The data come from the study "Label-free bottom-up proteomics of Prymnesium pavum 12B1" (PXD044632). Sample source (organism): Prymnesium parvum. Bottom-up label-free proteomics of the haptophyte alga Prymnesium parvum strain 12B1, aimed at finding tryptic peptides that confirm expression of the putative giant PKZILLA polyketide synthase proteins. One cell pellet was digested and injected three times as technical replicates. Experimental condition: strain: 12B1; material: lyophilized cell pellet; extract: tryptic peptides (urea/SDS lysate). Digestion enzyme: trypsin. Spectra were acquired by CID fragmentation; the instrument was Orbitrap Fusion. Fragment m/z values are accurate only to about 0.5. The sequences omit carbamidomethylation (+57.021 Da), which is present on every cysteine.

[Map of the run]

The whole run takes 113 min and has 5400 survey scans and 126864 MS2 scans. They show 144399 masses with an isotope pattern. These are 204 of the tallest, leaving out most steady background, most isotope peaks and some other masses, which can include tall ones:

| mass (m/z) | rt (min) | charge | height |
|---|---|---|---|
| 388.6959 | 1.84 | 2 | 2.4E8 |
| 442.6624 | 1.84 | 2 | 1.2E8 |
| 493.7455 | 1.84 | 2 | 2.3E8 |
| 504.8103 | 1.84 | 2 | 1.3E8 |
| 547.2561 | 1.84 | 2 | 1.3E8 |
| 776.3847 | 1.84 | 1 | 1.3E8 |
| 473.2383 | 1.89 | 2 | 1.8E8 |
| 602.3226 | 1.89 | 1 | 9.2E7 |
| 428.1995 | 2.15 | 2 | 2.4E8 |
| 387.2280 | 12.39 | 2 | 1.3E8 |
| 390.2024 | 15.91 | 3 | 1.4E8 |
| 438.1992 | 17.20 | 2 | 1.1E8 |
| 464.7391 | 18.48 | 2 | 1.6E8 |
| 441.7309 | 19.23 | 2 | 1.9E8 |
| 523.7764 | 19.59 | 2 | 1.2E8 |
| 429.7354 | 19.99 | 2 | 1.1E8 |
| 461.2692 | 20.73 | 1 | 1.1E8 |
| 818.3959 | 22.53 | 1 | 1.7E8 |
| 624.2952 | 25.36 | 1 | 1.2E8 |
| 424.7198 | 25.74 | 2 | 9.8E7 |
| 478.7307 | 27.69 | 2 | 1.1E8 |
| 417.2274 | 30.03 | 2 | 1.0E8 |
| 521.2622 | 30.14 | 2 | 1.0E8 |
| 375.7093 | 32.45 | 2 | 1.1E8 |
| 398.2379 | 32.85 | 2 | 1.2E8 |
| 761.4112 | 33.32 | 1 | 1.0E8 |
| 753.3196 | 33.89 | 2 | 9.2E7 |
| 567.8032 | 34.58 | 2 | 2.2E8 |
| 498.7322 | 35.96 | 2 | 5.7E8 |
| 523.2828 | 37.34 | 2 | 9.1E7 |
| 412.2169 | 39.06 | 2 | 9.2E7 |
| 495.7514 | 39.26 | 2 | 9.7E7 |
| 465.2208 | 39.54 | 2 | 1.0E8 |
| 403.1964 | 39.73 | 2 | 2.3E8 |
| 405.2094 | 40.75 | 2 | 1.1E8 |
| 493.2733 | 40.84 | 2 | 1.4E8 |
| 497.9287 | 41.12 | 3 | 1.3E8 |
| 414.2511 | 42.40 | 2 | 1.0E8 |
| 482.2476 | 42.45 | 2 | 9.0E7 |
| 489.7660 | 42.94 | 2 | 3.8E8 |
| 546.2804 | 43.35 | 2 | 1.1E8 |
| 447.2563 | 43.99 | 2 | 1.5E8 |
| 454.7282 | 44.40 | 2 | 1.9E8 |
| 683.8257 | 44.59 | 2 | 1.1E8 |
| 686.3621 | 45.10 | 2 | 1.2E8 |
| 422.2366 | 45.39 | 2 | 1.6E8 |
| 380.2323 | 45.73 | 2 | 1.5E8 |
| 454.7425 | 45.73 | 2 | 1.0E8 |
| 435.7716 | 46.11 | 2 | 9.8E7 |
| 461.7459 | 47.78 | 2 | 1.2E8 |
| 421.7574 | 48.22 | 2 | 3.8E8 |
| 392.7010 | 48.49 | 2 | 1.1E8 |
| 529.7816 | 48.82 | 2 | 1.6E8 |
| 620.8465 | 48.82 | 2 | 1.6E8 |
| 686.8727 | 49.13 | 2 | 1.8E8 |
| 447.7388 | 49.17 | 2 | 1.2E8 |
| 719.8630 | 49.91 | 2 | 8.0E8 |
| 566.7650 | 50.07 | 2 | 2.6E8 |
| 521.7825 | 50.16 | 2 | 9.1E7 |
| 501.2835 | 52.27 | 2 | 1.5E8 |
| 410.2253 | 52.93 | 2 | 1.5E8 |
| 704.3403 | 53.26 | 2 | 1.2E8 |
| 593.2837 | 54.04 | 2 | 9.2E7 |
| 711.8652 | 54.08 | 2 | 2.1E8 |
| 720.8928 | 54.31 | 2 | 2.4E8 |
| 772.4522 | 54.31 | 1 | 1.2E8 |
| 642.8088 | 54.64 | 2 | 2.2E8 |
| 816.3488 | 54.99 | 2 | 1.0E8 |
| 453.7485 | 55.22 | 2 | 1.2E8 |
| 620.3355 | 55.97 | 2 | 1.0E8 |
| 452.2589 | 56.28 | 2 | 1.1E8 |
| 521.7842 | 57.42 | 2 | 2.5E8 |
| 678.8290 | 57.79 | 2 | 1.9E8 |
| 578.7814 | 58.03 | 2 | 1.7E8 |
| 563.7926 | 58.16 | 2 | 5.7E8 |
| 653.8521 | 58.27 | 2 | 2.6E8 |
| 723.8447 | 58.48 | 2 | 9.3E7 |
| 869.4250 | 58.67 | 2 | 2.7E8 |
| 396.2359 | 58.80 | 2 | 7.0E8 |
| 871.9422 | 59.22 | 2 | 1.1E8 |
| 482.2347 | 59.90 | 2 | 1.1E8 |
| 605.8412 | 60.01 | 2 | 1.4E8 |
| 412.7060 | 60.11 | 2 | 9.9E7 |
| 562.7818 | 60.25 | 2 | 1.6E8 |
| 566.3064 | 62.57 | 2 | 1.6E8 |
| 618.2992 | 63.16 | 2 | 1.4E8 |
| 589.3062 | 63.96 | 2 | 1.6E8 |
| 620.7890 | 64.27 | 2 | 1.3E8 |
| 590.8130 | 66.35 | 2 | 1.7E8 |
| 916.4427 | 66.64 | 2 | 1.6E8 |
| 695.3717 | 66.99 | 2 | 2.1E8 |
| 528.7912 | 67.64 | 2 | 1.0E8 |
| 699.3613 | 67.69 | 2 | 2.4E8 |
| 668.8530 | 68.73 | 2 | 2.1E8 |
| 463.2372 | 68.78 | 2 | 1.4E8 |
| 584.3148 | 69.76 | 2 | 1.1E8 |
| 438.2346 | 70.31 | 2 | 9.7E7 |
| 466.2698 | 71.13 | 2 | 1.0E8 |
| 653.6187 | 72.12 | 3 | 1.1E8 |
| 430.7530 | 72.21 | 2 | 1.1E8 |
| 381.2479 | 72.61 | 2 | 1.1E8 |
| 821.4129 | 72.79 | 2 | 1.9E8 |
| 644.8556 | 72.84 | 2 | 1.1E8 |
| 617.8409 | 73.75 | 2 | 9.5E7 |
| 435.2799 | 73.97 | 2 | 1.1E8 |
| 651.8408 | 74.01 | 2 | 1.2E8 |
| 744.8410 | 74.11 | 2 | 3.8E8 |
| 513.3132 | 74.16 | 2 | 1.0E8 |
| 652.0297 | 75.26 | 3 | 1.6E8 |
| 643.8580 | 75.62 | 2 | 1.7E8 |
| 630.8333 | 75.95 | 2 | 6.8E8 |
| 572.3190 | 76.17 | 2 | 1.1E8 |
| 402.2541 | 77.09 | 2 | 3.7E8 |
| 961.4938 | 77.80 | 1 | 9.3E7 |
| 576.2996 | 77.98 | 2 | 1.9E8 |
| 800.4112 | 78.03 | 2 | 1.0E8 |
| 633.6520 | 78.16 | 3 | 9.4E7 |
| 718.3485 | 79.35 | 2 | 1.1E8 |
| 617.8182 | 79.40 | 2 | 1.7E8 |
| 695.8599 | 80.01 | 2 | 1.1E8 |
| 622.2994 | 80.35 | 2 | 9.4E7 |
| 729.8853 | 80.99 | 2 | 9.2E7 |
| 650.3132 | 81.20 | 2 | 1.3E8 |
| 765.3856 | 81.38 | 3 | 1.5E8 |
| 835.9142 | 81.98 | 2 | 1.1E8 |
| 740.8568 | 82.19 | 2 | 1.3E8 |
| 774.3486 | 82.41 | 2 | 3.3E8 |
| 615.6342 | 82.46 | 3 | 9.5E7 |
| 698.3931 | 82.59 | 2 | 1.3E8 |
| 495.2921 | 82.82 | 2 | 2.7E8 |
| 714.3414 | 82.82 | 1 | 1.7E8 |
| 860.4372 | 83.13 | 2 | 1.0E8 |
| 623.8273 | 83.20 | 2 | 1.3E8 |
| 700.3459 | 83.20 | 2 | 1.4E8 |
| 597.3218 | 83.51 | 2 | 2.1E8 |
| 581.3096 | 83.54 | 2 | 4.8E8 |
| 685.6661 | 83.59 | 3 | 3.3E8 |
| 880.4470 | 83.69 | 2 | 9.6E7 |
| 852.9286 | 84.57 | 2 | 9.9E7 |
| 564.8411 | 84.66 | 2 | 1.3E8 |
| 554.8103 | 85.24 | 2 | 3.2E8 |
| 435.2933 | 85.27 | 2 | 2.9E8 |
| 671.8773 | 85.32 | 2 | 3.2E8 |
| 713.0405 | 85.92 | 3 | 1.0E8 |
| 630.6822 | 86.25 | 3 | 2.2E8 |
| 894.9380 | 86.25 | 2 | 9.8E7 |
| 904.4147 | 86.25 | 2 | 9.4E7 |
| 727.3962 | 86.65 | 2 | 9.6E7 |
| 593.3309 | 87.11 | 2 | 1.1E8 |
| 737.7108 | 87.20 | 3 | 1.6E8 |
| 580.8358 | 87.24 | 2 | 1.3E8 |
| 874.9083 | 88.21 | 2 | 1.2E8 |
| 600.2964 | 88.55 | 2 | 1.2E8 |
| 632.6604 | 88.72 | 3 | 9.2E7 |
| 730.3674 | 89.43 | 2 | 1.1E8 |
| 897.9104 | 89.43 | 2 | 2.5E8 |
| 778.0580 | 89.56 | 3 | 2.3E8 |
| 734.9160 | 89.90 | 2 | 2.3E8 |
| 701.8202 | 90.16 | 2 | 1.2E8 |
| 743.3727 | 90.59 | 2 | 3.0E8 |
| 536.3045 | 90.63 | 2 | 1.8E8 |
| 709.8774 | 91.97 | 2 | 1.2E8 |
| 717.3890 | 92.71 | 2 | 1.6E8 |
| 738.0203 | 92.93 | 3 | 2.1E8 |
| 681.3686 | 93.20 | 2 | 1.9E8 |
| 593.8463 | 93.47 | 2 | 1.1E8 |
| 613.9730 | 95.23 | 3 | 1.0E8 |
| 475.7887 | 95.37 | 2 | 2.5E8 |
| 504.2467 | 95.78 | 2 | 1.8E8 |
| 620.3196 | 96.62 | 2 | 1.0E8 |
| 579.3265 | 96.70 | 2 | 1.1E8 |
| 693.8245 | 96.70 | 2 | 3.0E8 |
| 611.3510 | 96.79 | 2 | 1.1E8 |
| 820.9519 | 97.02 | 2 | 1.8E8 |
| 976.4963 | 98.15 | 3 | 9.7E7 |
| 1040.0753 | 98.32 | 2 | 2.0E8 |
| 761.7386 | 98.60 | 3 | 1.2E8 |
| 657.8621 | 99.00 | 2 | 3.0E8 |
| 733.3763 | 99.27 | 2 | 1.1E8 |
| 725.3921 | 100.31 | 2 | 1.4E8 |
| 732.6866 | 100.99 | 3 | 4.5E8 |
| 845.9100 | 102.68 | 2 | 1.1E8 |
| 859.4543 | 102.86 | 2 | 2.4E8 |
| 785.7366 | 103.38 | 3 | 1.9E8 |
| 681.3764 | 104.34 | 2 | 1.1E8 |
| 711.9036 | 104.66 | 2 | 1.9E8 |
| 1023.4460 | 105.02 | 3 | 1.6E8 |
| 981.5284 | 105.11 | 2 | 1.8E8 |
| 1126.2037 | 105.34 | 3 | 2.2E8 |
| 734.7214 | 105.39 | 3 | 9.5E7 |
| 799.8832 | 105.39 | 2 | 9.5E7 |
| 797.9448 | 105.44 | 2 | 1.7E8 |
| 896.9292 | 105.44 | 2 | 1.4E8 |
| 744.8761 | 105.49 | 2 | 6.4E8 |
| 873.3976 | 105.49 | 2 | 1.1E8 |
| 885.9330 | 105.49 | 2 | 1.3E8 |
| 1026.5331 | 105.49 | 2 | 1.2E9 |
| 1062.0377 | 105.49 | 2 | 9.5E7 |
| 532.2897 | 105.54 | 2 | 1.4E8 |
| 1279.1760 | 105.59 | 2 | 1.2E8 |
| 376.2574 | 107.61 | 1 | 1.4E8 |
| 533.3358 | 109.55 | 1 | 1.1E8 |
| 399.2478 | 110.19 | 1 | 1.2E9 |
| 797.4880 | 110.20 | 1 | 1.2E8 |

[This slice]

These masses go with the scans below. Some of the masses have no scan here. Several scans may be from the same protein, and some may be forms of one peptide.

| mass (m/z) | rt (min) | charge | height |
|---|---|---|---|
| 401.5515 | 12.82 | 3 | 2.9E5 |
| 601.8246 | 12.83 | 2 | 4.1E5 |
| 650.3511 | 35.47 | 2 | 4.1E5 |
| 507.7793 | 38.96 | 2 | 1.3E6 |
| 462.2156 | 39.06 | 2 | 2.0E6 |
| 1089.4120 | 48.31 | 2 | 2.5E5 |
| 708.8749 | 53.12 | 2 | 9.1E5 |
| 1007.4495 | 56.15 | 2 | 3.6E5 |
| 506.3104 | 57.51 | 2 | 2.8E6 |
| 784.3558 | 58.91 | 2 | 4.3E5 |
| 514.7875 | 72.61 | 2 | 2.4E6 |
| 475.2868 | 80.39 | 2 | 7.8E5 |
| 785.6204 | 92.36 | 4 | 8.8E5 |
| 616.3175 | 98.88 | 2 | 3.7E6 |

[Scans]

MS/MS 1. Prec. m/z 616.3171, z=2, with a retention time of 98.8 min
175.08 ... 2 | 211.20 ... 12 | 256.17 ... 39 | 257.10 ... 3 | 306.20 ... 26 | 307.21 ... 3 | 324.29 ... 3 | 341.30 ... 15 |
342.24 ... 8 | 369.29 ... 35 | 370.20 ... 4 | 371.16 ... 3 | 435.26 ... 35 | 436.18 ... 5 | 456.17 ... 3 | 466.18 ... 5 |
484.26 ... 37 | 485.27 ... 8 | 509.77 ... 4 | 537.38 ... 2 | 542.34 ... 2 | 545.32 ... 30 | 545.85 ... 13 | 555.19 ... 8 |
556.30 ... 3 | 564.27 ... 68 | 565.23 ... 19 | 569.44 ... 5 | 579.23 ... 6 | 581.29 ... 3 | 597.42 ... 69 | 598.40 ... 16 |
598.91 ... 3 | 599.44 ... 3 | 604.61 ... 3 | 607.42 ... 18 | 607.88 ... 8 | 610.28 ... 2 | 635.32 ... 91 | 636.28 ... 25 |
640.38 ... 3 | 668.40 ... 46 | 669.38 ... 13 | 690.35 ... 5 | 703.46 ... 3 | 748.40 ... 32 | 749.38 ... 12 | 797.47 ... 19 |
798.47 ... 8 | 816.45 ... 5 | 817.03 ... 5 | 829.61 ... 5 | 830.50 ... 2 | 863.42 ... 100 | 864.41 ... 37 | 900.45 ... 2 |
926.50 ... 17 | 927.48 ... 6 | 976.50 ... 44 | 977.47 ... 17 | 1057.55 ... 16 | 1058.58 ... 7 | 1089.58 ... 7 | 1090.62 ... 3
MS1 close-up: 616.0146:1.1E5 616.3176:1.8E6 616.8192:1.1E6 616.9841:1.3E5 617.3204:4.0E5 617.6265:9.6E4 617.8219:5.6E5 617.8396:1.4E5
Peak identities: 863.42 [y7], 635.32 [y5], 597.42 [b6], 564.27 [y4], 668.40 [b7], 976.50 [y8], 256.17 [b3], 484.26 [b5], 864.41 [y7 13C], 369.29 [b4], 435.26 [y3], 748.40 [y6], 545.32 [y9^2+], 306.20 [y2], 636.28 [y5 13C], 797.47 [b8], 565.23 [y4 13C], 607.42 [p-18^2+], 926.50 [b9], 977.47 [y8 13C], 1057.55 [b10], 598.40 [b6 13C], 341.30 [a4], 669.38 [b7 13C], 749.38 [y6 13C], 485.27 [b5 13C], 798.47 [b8 13C], 1089.58 [y9], 1058.58 [b10 13C], 927.48 [b9 13C], 569.44 [a6], 436.18 [y3 13C], 370.20 [b4 13C], 640.38 [a7], 1090.62 [y9 13C], 175.08 [y1]
Proposed sequence: AALLDIAEEMR 99%

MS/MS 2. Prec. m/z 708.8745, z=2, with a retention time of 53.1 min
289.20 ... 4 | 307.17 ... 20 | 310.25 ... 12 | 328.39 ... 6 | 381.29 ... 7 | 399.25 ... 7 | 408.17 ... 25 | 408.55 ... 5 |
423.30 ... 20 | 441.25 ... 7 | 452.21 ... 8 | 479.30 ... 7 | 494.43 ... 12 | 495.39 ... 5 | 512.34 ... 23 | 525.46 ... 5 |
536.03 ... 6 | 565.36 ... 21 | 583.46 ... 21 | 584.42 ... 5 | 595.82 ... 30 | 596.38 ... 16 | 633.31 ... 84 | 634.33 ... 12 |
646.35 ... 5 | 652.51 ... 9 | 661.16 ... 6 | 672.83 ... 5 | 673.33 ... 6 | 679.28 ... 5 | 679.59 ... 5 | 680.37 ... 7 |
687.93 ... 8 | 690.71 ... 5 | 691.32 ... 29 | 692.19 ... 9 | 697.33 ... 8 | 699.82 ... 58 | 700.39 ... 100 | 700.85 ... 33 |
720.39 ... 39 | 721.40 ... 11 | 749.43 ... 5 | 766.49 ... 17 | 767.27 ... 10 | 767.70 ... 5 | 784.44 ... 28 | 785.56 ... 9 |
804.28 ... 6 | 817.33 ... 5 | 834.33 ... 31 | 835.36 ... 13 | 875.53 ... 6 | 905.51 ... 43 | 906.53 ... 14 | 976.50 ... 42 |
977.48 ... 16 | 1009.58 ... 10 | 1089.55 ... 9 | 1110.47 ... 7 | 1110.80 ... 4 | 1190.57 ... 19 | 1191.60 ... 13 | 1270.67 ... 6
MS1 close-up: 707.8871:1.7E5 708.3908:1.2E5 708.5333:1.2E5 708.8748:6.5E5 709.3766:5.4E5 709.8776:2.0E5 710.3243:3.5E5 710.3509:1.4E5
Peak identities: 633.31 [y6], 699.82 [p-18^2+], 905.51 [y9], 976.50 [y10], 720.39 [y7], 834.33 [y8], 595.82 [y12^2+], 784.44 [b8], 408.17 [y3], 512.34 [b5], 583.46 [b6], 565.36 [b6-18], 307.17 [y2], 423.30 [b4-18], 1190.57 [y12], 766.49 [b8-18], 977.48 [y10 13C], 906.53 [y9 13C], 1191.60 [y12 13C], 835.36 [y8 13C], 634.33 [y6 13C], 494.43 [b5-18], 310.25 [b3-18], 721.40 [y7 13C], 1009.58 [b11], 785.56 [b8 13C], 1089.55 [y11], 652.51 [y13^2+], 697.33 [b7], 441.25 [b4], 680.37 [b7-17], 479.30 [y4], 1270.67 [b13], 495.39 [b5-18 13C], 817.33 [y8-17], 584.42 [b6 13C], 289.20 [y2-18]
Proposed sequence: IITIAANSPGATCK 99%

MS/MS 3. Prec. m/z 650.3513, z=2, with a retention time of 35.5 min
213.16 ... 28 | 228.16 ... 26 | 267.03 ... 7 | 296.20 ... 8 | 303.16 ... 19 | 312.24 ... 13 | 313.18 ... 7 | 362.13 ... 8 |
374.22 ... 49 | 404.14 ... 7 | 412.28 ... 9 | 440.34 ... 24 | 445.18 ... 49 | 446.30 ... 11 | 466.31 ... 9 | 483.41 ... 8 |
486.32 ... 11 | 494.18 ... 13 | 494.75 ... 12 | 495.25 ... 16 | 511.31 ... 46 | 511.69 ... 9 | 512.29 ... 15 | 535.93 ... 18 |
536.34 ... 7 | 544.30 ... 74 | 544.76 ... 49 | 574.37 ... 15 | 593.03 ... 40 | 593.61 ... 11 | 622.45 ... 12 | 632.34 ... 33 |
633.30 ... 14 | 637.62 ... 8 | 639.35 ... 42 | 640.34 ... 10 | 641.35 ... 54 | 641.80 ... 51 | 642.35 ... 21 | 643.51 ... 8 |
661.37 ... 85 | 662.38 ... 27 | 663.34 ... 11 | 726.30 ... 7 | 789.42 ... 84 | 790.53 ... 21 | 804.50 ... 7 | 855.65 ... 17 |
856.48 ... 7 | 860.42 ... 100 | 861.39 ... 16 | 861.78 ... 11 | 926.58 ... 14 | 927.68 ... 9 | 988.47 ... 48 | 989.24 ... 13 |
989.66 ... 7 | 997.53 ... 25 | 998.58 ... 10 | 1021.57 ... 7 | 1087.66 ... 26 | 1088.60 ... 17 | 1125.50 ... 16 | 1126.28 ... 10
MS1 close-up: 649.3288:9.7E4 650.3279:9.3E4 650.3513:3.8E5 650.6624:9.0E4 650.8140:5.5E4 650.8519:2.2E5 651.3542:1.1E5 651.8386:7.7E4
Peak identities: 860.42 [y8], 661.37 [y6], 789.42 [y7], 544.30 [y10^2+], 641.35 [p-18^2+], 445.18 [y4], 374.22 [y3], 988.47 [y9], 511.31 [b5], 639.35 [b6], 213.16 [b2], 662.38 [y6 13C], 1087.66 [y10], 997.53 [b10], 440.34 [b4], 790.53 [y7 13C], 303.16 [y2], 1088.60 [y10 13C], 1125.50 [b11], 861.39 [y8 13C], 574.37 [y5], 926.58 [b9], 312.24 [b3], 494.75 [y9^2+], 622.45 [b6-17], 446.30 [y4 13C], 640.34 [b6 13C], 998.58 [b10 13C], 927.68 [b9 13C], 412.28 [a4], 483.41 [a5], 726.30 [b7]
Proposed sequence: LVVQAQSEAAQR 99%

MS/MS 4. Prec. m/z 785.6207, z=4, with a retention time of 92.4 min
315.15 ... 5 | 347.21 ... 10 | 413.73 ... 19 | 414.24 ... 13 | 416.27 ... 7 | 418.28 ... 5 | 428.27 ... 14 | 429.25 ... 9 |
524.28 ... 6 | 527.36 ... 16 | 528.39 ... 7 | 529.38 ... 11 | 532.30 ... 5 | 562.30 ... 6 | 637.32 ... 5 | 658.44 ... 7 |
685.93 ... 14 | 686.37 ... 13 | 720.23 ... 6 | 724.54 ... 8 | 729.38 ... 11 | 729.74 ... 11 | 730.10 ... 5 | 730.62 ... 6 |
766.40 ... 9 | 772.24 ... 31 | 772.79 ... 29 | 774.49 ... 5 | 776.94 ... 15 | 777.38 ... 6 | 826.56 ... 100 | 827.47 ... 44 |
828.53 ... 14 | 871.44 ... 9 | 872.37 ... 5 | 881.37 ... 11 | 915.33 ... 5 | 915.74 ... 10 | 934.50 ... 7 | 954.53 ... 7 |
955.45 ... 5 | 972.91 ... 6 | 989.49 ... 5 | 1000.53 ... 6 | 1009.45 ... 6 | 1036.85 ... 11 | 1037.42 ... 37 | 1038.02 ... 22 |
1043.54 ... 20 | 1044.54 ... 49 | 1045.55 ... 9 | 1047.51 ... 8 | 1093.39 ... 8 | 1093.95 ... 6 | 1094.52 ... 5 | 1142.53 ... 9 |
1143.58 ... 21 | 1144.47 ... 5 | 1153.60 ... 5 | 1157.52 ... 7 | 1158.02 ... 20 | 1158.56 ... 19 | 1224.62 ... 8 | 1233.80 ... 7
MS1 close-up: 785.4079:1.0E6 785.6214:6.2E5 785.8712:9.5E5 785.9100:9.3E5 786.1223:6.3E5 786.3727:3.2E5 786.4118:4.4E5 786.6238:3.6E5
Peak identities: 826.56 [y7], 827.47 [y7 13C], 1037.42 [b20^2+], 772.79 [b15^2+], 413.73 [y7^2+], 729.38 [b7 or y6], 529.38 [y4], 871.44 [b25^3+], 1142.53 [y21^2+], 1157.52 [b22^2+], 658.44 [y5], 416.27 [y3]
Proposed sequence: ANDADNKKDDDGNGLADVDELQPAELLQR 90%

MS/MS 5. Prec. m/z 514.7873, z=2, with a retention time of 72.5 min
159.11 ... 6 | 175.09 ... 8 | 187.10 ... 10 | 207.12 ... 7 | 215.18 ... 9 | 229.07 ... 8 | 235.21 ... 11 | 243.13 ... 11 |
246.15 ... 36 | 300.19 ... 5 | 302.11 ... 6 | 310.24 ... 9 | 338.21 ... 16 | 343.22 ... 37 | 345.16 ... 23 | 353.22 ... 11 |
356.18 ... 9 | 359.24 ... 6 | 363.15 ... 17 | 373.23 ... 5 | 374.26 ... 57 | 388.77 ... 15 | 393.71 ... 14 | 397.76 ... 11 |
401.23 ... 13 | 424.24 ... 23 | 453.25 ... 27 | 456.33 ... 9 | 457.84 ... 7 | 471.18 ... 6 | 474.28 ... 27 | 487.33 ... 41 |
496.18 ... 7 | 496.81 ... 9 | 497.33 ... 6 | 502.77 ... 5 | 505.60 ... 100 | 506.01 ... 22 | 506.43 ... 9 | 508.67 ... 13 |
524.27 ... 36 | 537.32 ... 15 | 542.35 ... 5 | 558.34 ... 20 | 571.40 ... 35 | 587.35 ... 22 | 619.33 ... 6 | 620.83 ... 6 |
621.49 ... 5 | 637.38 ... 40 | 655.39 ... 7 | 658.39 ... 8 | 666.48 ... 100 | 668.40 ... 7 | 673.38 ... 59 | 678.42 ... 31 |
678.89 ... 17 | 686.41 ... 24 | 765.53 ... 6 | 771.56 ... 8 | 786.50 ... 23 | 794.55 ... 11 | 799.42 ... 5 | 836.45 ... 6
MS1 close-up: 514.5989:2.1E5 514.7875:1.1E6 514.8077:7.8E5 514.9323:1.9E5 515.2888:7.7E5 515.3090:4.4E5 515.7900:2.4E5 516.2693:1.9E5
Peak identities: 505.60 [p-18^2+], 673.38 [y6], 374.26 [y3], 487.33 [y4], 637.38 [b6-18], 524.27 [b5-18], 246.15 [y2], 453.25 [b4-18], 786.50 [y7], 558.34 [y5], 338.21 [b3-18], 393.71 [y7^2+], 243.13 [b2], 356.18 [b3 or y3-18], 215.18 [a2], 175.09 [y1], 836.45 [b8-18], 765.53 [b7-18], 471.18 [b4], 542.35 [b5]
Proposed sequence: ELIDALQAR 99%

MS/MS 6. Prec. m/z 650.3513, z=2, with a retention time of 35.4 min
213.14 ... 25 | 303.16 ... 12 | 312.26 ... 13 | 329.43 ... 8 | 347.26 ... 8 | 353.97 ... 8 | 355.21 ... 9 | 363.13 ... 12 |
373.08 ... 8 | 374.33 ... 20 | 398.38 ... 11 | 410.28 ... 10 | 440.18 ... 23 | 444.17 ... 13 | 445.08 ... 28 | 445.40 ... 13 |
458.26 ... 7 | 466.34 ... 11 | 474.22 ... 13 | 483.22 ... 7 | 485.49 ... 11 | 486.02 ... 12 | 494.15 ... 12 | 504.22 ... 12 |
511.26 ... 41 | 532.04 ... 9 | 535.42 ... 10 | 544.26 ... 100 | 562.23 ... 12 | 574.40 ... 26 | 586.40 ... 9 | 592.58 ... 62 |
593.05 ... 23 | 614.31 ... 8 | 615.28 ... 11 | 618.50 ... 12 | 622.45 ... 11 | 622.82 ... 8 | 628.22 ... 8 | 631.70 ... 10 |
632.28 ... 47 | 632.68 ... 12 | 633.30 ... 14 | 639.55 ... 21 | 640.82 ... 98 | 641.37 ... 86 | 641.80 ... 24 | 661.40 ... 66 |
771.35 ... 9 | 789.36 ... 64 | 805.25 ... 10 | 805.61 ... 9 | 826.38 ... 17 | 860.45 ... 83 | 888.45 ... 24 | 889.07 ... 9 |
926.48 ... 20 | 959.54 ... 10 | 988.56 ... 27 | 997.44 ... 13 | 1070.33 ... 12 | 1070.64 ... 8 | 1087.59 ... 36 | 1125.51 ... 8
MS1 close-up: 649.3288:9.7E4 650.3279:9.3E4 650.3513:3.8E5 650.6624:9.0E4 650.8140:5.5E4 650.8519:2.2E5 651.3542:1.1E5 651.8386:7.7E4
The same precursor as scan 3 and at about the same time. The peaks in common include scan 3's y4, y5, y6, y7, y8, y9, y10 and y10^2+.
Peak identities: 544.26 [y10^2+], 641.37 [p-18^2+], 860.45 [y8], 661.40 [y6], 789.36 [y7], 511.26 [b5], 1087.59 [y10], 445.08 [y4], 988.56 [y9], 574.40 [y5], 213.14 [b2], 440.18 [b4], 639.55 [b6], 374.33 [y3], 926.48 [b9], 312.26 [b3], 997.44 [b10], 303.16 [y2], 622.45 [b6-17], 1125.51 [b11], 1070.64 [y10-17], 483.22 [a5]
Proposed sequence: LVVQAQSEAAQR 99%

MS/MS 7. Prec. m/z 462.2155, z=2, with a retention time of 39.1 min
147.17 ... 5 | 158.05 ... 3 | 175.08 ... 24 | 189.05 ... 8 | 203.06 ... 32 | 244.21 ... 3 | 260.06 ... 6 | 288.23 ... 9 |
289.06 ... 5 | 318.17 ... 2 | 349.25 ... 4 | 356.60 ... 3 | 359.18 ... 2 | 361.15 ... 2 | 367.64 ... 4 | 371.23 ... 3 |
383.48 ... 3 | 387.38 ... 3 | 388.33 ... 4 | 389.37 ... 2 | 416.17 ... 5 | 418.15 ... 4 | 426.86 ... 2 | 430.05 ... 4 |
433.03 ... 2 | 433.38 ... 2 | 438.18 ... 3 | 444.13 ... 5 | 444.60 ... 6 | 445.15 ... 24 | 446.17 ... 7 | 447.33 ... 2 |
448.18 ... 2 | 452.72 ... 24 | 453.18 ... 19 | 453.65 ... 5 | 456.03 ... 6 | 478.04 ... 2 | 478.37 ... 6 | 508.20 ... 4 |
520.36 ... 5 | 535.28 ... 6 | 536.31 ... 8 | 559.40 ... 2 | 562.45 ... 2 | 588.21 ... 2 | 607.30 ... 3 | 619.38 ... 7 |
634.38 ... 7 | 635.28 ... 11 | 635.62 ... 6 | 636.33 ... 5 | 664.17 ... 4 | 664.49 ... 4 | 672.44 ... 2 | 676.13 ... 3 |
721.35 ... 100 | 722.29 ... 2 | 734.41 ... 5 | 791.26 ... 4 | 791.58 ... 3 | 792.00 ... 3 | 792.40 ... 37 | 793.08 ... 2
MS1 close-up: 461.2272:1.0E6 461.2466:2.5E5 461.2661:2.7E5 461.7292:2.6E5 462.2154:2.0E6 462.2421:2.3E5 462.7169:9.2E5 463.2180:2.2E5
Peak identities: 721.35 [y6], 792.40 [y7], 203.06 [b2], 175.08 [a2], 453.18 [p-18^2+], 260.06 [b3], 147.17 [y1], 349.25 [y3], 722.29 [y6 13C]
Proposed sequence: MAGWETTK 99%

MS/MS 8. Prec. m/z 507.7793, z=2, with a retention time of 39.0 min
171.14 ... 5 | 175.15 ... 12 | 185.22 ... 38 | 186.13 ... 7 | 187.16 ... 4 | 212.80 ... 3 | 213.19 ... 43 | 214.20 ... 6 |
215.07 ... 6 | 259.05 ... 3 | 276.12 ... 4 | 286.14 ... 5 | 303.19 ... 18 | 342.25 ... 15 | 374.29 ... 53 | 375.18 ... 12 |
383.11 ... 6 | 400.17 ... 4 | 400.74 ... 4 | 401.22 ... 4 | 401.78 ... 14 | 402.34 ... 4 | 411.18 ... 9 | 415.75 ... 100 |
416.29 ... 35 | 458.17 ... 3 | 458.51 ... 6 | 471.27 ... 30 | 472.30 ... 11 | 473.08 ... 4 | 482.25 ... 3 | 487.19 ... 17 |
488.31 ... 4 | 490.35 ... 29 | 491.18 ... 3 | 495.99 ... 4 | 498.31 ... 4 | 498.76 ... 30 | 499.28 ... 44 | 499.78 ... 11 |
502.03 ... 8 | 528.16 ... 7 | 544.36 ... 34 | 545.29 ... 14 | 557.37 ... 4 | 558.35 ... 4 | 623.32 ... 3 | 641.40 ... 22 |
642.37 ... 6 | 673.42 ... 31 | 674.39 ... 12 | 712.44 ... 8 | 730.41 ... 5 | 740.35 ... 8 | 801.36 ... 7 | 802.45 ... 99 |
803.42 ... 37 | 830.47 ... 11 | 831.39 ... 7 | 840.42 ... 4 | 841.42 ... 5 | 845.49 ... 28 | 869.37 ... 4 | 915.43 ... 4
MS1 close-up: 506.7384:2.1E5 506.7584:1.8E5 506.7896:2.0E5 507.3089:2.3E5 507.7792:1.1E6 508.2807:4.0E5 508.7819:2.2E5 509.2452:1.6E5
Peak identities: 802.45 [y7], 374.29 [y3], 213.19 [b2], 185.22 [a2], 803.42 [y7 13C], 544.36 [y5], 673.42 [y6], 471.27 [b4], 498.76 [p-18^2+], 641.40 [b6], 303.19 [y2], 487.19 [y4], 342.25 [b3], 545.29 [y5 13C], 401.78 [y7^2+], 674.39 [y6 13C], 175.15 [y1], 375.18 [y3 13C], 472.30 [b4 13C], 712.44 [b7], 642.37 [b6 13C], 286.14 [y2-17], 840.42 [b8], 488.31 [y4 13C], 623.32 [b6-18]
Proposed sequence: VLEEGIAQR 99%

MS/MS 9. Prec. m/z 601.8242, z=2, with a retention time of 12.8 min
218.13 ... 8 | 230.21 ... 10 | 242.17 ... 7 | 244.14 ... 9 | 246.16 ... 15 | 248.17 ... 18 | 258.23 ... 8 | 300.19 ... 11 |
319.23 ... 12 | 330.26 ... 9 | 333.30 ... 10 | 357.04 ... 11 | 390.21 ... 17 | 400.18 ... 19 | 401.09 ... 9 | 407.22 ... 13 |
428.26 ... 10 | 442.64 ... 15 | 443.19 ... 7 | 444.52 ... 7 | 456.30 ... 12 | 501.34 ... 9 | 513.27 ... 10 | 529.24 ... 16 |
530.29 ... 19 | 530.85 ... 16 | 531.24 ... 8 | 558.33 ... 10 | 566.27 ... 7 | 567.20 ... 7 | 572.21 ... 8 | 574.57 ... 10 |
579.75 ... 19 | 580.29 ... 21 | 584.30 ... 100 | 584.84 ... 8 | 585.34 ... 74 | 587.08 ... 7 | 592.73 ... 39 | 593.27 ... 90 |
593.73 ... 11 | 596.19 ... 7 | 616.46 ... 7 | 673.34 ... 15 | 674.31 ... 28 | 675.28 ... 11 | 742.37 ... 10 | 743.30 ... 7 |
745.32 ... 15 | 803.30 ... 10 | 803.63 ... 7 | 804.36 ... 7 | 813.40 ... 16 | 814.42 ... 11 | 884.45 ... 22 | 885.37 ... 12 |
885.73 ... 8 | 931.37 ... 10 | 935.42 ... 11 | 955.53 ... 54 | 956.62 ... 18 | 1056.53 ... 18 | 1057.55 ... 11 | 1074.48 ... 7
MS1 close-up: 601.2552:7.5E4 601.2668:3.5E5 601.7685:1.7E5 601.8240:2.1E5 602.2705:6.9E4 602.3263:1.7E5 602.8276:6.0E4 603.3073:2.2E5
Peak identities: 593.27 [p-18^2+], 955.53 [b10], 884.45 [b9], 1056.53 [b11], 248.17 [y2], 956.62 [b10 13C], 390.21 [y4], 813.40 [b8], 885.37 [b9 13C], 319.23 [y3], 1057.55 [b11 13C], 742.37 [b7], 572.21 [b5]
Proposed sequence: RGTEQVAAAATK 99%

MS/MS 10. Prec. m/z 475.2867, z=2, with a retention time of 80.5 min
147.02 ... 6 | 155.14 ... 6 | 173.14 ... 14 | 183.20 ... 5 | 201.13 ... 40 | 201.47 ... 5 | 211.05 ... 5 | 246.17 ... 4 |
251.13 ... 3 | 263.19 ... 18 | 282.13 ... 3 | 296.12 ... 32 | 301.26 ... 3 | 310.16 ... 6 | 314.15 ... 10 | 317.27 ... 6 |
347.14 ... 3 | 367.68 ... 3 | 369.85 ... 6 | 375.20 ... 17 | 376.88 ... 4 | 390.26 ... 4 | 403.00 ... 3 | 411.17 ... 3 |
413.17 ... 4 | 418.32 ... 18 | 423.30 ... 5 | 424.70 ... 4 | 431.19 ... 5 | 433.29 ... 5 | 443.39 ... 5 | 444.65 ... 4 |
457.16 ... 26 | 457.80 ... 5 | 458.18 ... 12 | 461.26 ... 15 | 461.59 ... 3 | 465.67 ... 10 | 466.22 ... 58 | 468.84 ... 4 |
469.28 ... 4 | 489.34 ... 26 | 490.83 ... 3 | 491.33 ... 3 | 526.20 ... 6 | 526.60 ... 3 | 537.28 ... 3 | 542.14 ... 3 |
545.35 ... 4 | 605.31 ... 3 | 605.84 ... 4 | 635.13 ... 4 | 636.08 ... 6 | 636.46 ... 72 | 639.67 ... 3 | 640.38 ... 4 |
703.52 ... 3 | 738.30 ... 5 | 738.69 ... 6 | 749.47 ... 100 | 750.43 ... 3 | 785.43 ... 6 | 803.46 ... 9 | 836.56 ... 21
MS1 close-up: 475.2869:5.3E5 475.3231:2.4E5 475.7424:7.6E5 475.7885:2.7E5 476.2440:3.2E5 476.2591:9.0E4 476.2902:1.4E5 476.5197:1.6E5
Peak identities: 749.47 [y7], 636.46 [y6], 466.22 [p-18^2+], 201.13 [b2], 296.12 [b3-18], 489.34 [y5], 836.56 [y8], 418.32 [y4], 375.20 [y7^2+], 461.26 [b4], 173.14 [a2], 314.15 [b3], 803.46 [b8], 317.27 [y3], 785.43 [b8-18], 183.20 [b2-18], 433.29 [a4], 246.17 [y2], 750.43 [y7 13C]
Proposed sequence: LSLFATAVK 99%

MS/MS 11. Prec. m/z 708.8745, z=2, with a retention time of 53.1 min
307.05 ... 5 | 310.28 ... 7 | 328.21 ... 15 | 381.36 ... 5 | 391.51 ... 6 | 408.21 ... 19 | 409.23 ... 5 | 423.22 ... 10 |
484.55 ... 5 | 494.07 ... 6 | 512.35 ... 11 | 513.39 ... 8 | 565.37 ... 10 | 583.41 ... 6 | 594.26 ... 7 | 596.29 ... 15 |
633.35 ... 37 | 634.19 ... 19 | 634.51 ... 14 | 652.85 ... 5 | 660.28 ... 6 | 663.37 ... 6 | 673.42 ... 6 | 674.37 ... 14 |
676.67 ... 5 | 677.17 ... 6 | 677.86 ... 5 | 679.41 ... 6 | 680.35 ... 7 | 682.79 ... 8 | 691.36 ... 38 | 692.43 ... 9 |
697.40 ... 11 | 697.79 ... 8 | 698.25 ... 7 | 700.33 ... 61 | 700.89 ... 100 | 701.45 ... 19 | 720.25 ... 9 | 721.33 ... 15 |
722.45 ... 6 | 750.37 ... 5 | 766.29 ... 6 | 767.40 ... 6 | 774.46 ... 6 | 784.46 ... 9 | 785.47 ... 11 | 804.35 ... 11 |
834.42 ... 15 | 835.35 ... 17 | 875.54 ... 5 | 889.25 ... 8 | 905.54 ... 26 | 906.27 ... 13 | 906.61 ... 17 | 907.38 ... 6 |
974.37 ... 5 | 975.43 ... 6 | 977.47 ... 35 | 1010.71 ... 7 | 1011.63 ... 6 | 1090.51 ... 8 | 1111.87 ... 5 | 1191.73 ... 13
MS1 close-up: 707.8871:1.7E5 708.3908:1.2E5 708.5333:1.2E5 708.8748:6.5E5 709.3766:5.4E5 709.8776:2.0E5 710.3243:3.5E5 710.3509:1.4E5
Same precursor as scan 2 and at about the same time. Recurring here: scan 2's b8, y2, y3, y6, y7, y8, y9 and y12^2+.
Peak identities: 700.33 [p-18^2+], 633.35 [y6], 905.54 [y9], 634.19 [y6 13C], 408.21 [y3], 596.29 [y12^2+], 328.21 [b3], 834.42 [y8], 512.35 [b5], 697.40 [b7], 423.22 [b4-18], 565.37 [b6-18], 784.46 [b8], 720.25 [y7], 680.35 [b7-17], 310.28 [b3-18], 679.41 [b7-18], 583.41 [b6], 307.05 [y2], 409.23 [y3 13C]
Proposed sequence: IITIAANSPGATCK 99%

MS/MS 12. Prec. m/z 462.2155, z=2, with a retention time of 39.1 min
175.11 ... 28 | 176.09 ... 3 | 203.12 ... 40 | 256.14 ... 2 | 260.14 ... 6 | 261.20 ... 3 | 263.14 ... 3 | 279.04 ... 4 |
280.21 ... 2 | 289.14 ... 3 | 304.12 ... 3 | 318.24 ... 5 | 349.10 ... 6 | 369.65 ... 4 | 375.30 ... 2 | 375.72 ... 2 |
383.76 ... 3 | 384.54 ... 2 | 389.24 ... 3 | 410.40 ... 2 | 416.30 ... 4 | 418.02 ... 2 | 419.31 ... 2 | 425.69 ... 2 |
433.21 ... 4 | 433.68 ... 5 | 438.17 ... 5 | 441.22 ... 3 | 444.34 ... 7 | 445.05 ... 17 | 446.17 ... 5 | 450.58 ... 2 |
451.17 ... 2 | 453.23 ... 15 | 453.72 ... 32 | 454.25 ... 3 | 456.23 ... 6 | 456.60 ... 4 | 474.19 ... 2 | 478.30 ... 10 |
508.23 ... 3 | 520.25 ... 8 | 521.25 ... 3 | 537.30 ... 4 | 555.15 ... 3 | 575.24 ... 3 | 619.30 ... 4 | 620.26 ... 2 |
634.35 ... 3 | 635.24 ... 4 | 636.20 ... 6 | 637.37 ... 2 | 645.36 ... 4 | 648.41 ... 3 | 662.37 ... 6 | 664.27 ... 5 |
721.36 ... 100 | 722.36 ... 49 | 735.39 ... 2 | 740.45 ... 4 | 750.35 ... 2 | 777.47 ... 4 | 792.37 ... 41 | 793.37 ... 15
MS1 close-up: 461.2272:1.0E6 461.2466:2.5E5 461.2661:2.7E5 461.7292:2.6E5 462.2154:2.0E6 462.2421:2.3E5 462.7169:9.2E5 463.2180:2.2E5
The same precursor as scan 7 and at about the same time. Recurring here: that scan's b2, b3, y6 and y7.
Peak identities: 721.36 [y6], 722.36 [y6 13C], 792.37 [y7], 203.12 [b2], 175.11 [a2], 793.37 [y7 13C], 453.23 [p-18^2+], 478.30 [y4], 260.14 [b3], 664.27 [y5], 575.24 [b5]
Proposed sequence: MAGWETTK 99%

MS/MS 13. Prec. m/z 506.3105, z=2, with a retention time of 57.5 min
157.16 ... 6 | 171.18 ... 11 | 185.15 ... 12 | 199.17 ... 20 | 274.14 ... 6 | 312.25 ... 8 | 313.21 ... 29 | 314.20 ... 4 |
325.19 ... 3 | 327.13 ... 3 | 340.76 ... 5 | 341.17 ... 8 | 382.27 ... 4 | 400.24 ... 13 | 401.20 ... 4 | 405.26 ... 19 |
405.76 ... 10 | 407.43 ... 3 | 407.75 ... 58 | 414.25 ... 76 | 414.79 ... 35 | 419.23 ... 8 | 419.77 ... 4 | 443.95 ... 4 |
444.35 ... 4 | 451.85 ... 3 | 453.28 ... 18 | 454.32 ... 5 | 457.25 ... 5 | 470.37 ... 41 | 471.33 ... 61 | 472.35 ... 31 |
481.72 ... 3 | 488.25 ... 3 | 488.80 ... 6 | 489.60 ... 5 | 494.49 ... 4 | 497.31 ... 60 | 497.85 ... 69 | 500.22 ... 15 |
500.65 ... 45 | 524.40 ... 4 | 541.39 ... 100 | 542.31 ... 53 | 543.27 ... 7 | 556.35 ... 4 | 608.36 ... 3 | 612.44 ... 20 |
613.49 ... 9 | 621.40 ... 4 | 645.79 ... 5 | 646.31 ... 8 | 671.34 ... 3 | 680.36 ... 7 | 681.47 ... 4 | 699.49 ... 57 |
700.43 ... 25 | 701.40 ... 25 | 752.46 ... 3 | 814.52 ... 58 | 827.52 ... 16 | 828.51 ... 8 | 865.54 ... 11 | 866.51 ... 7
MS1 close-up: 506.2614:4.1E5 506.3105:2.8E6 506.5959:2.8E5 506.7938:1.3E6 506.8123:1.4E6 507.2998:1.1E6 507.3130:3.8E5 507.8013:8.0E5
Peak identities: 541.39 [y5], 414.25 [y8^2+], 497.31 [p-18^2+], 699.49 [y7], 470.37 [y4], 313.21 [b3], 700.43 [y7 13C], 612.44 [y6], 405.26 [y8-18^2+], 453.28 [b5-18 or y4-17], 827.52 [y8], 400.24 [b4], 185.15 [b2], 865.54 [b9], 613.49 [y6 13C], 828.51 [y8 13C], 866.51 [b9 13C], 157.16 [a2], 401.20 [b4 13C], 621.40 [b7-18], 382.27 [b4-18], 752.46 [b8]
Proposed sequence: ALQSAAPLLK 99%

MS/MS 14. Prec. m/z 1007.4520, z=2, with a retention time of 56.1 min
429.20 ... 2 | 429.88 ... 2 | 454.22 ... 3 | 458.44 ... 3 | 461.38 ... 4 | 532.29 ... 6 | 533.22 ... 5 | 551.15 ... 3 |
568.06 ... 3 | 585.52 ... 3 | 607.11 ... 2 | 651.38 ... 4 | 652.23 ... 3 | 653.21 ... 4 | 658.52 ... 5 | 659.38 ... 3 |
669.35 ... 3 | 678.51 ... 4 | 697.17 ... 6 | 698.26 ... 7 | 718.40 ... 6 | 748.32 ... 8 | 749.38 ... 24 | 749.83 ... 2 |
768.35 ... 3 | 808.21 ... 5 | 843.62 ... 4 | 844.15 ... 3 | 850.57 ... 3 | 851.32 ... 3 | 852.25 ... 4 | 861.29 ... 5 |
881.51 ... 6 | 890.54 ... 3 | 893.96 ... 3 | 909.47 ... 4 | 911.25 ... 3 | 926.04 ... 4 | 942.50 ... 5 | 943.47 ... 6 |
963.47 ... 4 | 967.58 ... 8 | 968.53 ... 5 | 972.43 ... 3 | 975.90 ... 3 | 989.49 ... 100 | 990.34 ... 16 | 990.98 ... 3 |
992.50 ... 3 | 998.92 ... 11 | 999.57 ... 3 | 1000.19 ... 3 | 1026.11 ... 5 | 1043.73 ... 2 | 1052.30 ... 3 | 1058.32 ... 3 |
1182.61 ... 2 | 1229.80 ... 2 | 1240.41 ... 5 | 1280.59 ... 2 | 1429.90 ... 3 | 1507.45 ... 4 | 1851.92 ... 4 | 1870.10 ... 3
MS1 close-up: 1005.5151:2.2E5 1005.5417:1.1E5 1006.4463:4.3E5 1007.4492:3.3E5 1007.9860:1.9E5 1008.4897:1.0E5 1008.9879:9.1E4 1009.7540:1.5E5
Peak identities: nothing assigned
Proposed sequence: unknown

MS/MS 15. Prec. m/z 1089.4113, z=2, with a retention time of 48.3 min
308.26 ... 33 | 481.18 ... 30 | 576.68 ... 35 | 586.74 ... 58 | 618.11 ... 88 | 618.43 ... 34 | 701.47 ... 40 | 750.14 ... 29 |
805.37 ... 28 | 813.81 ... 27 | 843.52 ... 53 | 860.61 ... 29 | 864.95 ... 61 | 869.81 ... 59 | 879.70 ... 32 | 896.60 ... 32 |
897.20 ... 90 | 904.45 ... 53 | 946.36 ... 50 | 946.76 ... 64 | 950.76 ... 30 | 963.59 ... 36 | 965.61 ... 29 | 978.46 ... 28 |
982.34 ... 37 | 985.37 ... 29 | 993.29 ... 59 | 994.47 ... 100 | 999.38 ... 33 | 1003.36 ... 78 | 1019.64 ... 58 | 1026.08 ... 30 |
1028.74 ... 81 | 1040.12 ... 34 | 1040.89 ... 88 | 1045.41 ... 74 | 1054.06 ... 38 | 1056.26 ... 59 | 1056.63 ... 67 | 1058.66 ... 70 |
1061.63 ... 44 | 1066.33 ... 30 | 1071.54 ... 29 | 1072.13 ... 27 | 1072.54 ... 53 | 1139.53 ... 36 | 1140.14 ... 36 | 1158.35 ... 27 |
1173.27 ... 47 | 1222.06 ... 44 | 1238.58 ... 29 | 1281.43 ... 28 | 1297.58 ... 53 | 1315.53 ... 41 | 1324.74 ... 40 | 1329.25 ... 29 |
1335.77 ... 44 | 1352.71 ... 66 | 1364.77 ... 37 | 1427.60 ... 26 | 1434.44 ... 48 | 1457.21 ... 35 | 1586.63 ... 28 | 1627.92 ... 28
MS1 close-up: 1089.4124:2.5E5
Peak identities: nothing assigned
Proposed sequence: none found

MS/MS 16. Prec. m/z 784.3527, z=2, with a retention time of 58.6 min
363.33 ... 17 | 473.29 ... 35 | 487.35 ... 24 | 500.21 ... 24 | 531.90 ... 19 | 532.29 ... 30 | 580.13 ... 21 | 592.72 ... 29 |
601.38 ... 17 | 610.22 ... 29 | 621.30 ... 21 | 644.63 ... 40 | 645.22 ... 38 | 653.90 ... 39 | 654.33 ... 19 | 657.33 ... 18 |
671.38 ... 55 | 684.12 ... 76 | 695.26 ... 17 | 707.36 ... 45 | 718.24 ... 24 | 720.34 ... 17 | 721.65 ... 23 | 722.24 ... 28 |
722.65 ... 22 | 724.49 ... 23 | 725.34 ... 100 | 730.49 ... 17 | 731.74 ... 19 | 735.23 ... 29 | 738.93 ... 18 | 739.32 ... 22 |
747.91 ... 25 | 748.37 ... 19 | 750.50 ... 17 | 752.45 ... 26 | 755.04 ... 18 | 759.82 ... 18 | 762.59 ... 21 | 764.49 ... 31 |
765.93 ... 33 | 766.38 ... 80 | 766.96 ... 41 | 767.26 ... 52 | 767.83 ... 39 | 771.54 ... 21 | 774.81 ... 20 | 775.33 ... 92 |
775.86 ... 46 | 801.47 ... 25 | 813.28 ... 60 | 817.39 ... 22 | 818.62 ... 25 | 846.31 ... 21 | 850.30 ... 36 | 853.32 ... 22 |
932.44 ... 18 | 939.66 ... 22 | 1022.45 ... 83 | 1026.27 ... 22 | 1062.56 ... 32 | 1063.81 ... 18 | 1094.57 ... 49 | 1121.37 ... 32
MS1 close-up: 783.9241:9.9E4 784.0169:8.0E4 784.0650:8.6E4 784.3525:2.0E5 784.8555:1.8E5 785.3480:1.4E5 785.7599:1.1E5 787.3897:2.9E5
Peak identities: 1022.45 [y10], 850.30 [y8], 1121.37 [y11], 1062.56 [b11], 722.24 [y6], 718.24 [b7], 621.30 [y5], 846.31 [b9]
Proposed sequence: TVVM[Oxidation]VGDGATDMEAR 99%

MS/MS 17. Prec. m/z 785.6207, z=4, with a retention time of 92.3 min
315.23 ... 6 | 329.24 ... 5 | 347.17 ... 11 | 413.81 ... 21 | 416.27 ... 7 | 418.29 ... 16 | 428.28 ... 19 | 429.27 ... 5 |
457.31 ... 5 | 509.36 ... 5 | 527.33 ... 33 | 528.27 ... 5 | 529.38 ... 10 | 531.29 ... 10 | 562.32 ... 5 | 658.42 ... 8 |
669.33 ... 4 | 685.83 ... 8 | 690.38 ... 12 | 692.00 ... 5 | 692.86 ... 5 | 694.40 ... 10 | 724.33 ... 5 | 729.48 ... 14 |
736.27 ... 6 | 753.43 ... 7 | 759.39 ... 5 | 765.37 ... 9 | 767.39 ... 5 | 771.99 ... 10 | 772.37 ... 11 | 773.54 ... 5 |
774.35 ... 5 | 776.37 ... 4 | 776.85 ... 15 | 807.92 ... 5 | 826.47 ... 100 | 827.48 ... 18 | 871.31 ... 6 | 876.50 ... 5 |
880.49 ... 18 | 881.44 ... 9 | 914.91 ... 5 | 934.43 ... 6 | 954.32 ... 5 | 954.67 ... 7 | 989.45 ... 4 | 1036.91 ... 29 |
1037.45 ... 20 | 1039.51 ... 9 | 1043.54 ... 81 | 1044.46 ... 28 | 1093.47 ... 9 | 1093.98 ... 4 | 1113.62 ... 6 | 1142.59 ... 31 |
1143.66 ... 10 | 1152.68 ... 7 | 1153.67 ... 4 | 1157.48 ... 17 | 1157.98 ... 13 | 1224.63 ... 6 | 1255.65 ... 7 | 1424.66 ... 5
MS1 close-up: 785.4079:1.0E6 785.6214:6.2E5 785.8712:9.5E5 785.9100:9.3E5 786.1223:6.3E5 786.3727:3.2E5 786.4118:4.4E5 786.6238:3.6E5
The same precursor as scan 4 and at about the same time. The peaks in common include that scan's b22^2+, y3, y4, y5, y7 and y7^2+.
Peak identities: 826.47 [y7], 1036.91 [b20^2+], 413.81 [y7^2+], 827.48 [y7 13C], 1157.48 [b22^2+], 729.48 [y6 or b7], 772.37 [b15^2+ or b22^3+], 529.38 [y4], 1093.47 [b21^2+], 658.42 [y5], 416.27 [y3], 954.67 [y8], 914.91 [b18^2+], 807.92 [b16^2+]
Proposed sequence: ANDADNKKDDDGNGLADVDELQPAELLQR 90%

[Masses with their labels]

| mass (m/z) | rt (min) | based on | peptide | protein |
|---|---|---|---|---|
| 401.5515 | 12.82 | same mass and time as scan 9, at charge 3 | RGTEQVAAAATK | PDZ domain-containing protein (A0AB34IJW3) |
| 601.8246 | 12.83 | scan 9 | RGTEQVAAAATK | PDZ domain-containing protein (A0AB34IJW3) |
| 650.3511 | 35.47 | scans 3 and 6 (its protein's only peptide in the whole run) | LVVQAQSEAAQR | Uncharacterized protein (A0AB34J332) (rests on one peptide) |
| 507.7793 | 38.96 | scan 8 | VLEEGIAQR | Enoyl-CoA hydratase (A0AB34K1H6) |
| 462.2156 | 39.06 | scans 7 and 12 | MAGWETTK | Uncharacterized protein (A0AB34K5G8) |
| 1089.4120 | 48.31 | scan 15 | no label | - |
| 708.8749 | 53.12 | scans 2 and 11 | IITIAANSPGATCK | PDZ domain-containing protein (A0AB34IJW3) |
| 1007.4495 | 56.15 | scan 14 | no label | - |
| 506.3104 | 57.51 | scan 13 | ALQSAAPLLK | Uncharacterized protein (A0AB34K5G8) |
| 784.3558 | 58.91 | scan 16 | TVVM[Oxidation]VGDGATDMEAR | phosphoserine phosphatase (A0AB34IX60) |
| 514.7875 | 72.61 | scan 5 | ELIDALQAR | phosphoserine phosphatase (A0AB34IX60) |
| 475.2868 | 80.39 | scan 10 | LSLFATAVK | Uncharacterized protein (A0AB34K5G8) |
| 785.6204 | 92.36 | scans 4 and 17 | ANDADNKKDDDGNGLADVDELQPAELLQR | Uncharacterized protein (A0AB34K5G8) |
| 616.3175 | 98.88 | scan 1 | AALLDIAEEMR | Uncharacterized protein (A0AB34K5G8) |

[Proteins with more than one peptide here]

- Scans 1, 4, 7, 10, 12, 13 and 17: 5 peptides of Uncharacterized protein (AB1Y20_009366, A0AB34K5G8). These scans cover residues 38-47, 106-124, 129-157 and 159-167 of its 341 residues.
- Scans 2, 9 and 11: 2 peptides of PDZ domain-containing protein (AB1Y20_013720, A0AB34IJW3). These scans cover residues 32-45 and 361-372 of its 407 residues.
- Scans 5 and 16: 2 peptides of phosphoserine phosphatase (AB1Y20_007486, A0AB34IX60). These scans cover residues 121-129 and 201-215 of its 255 residues.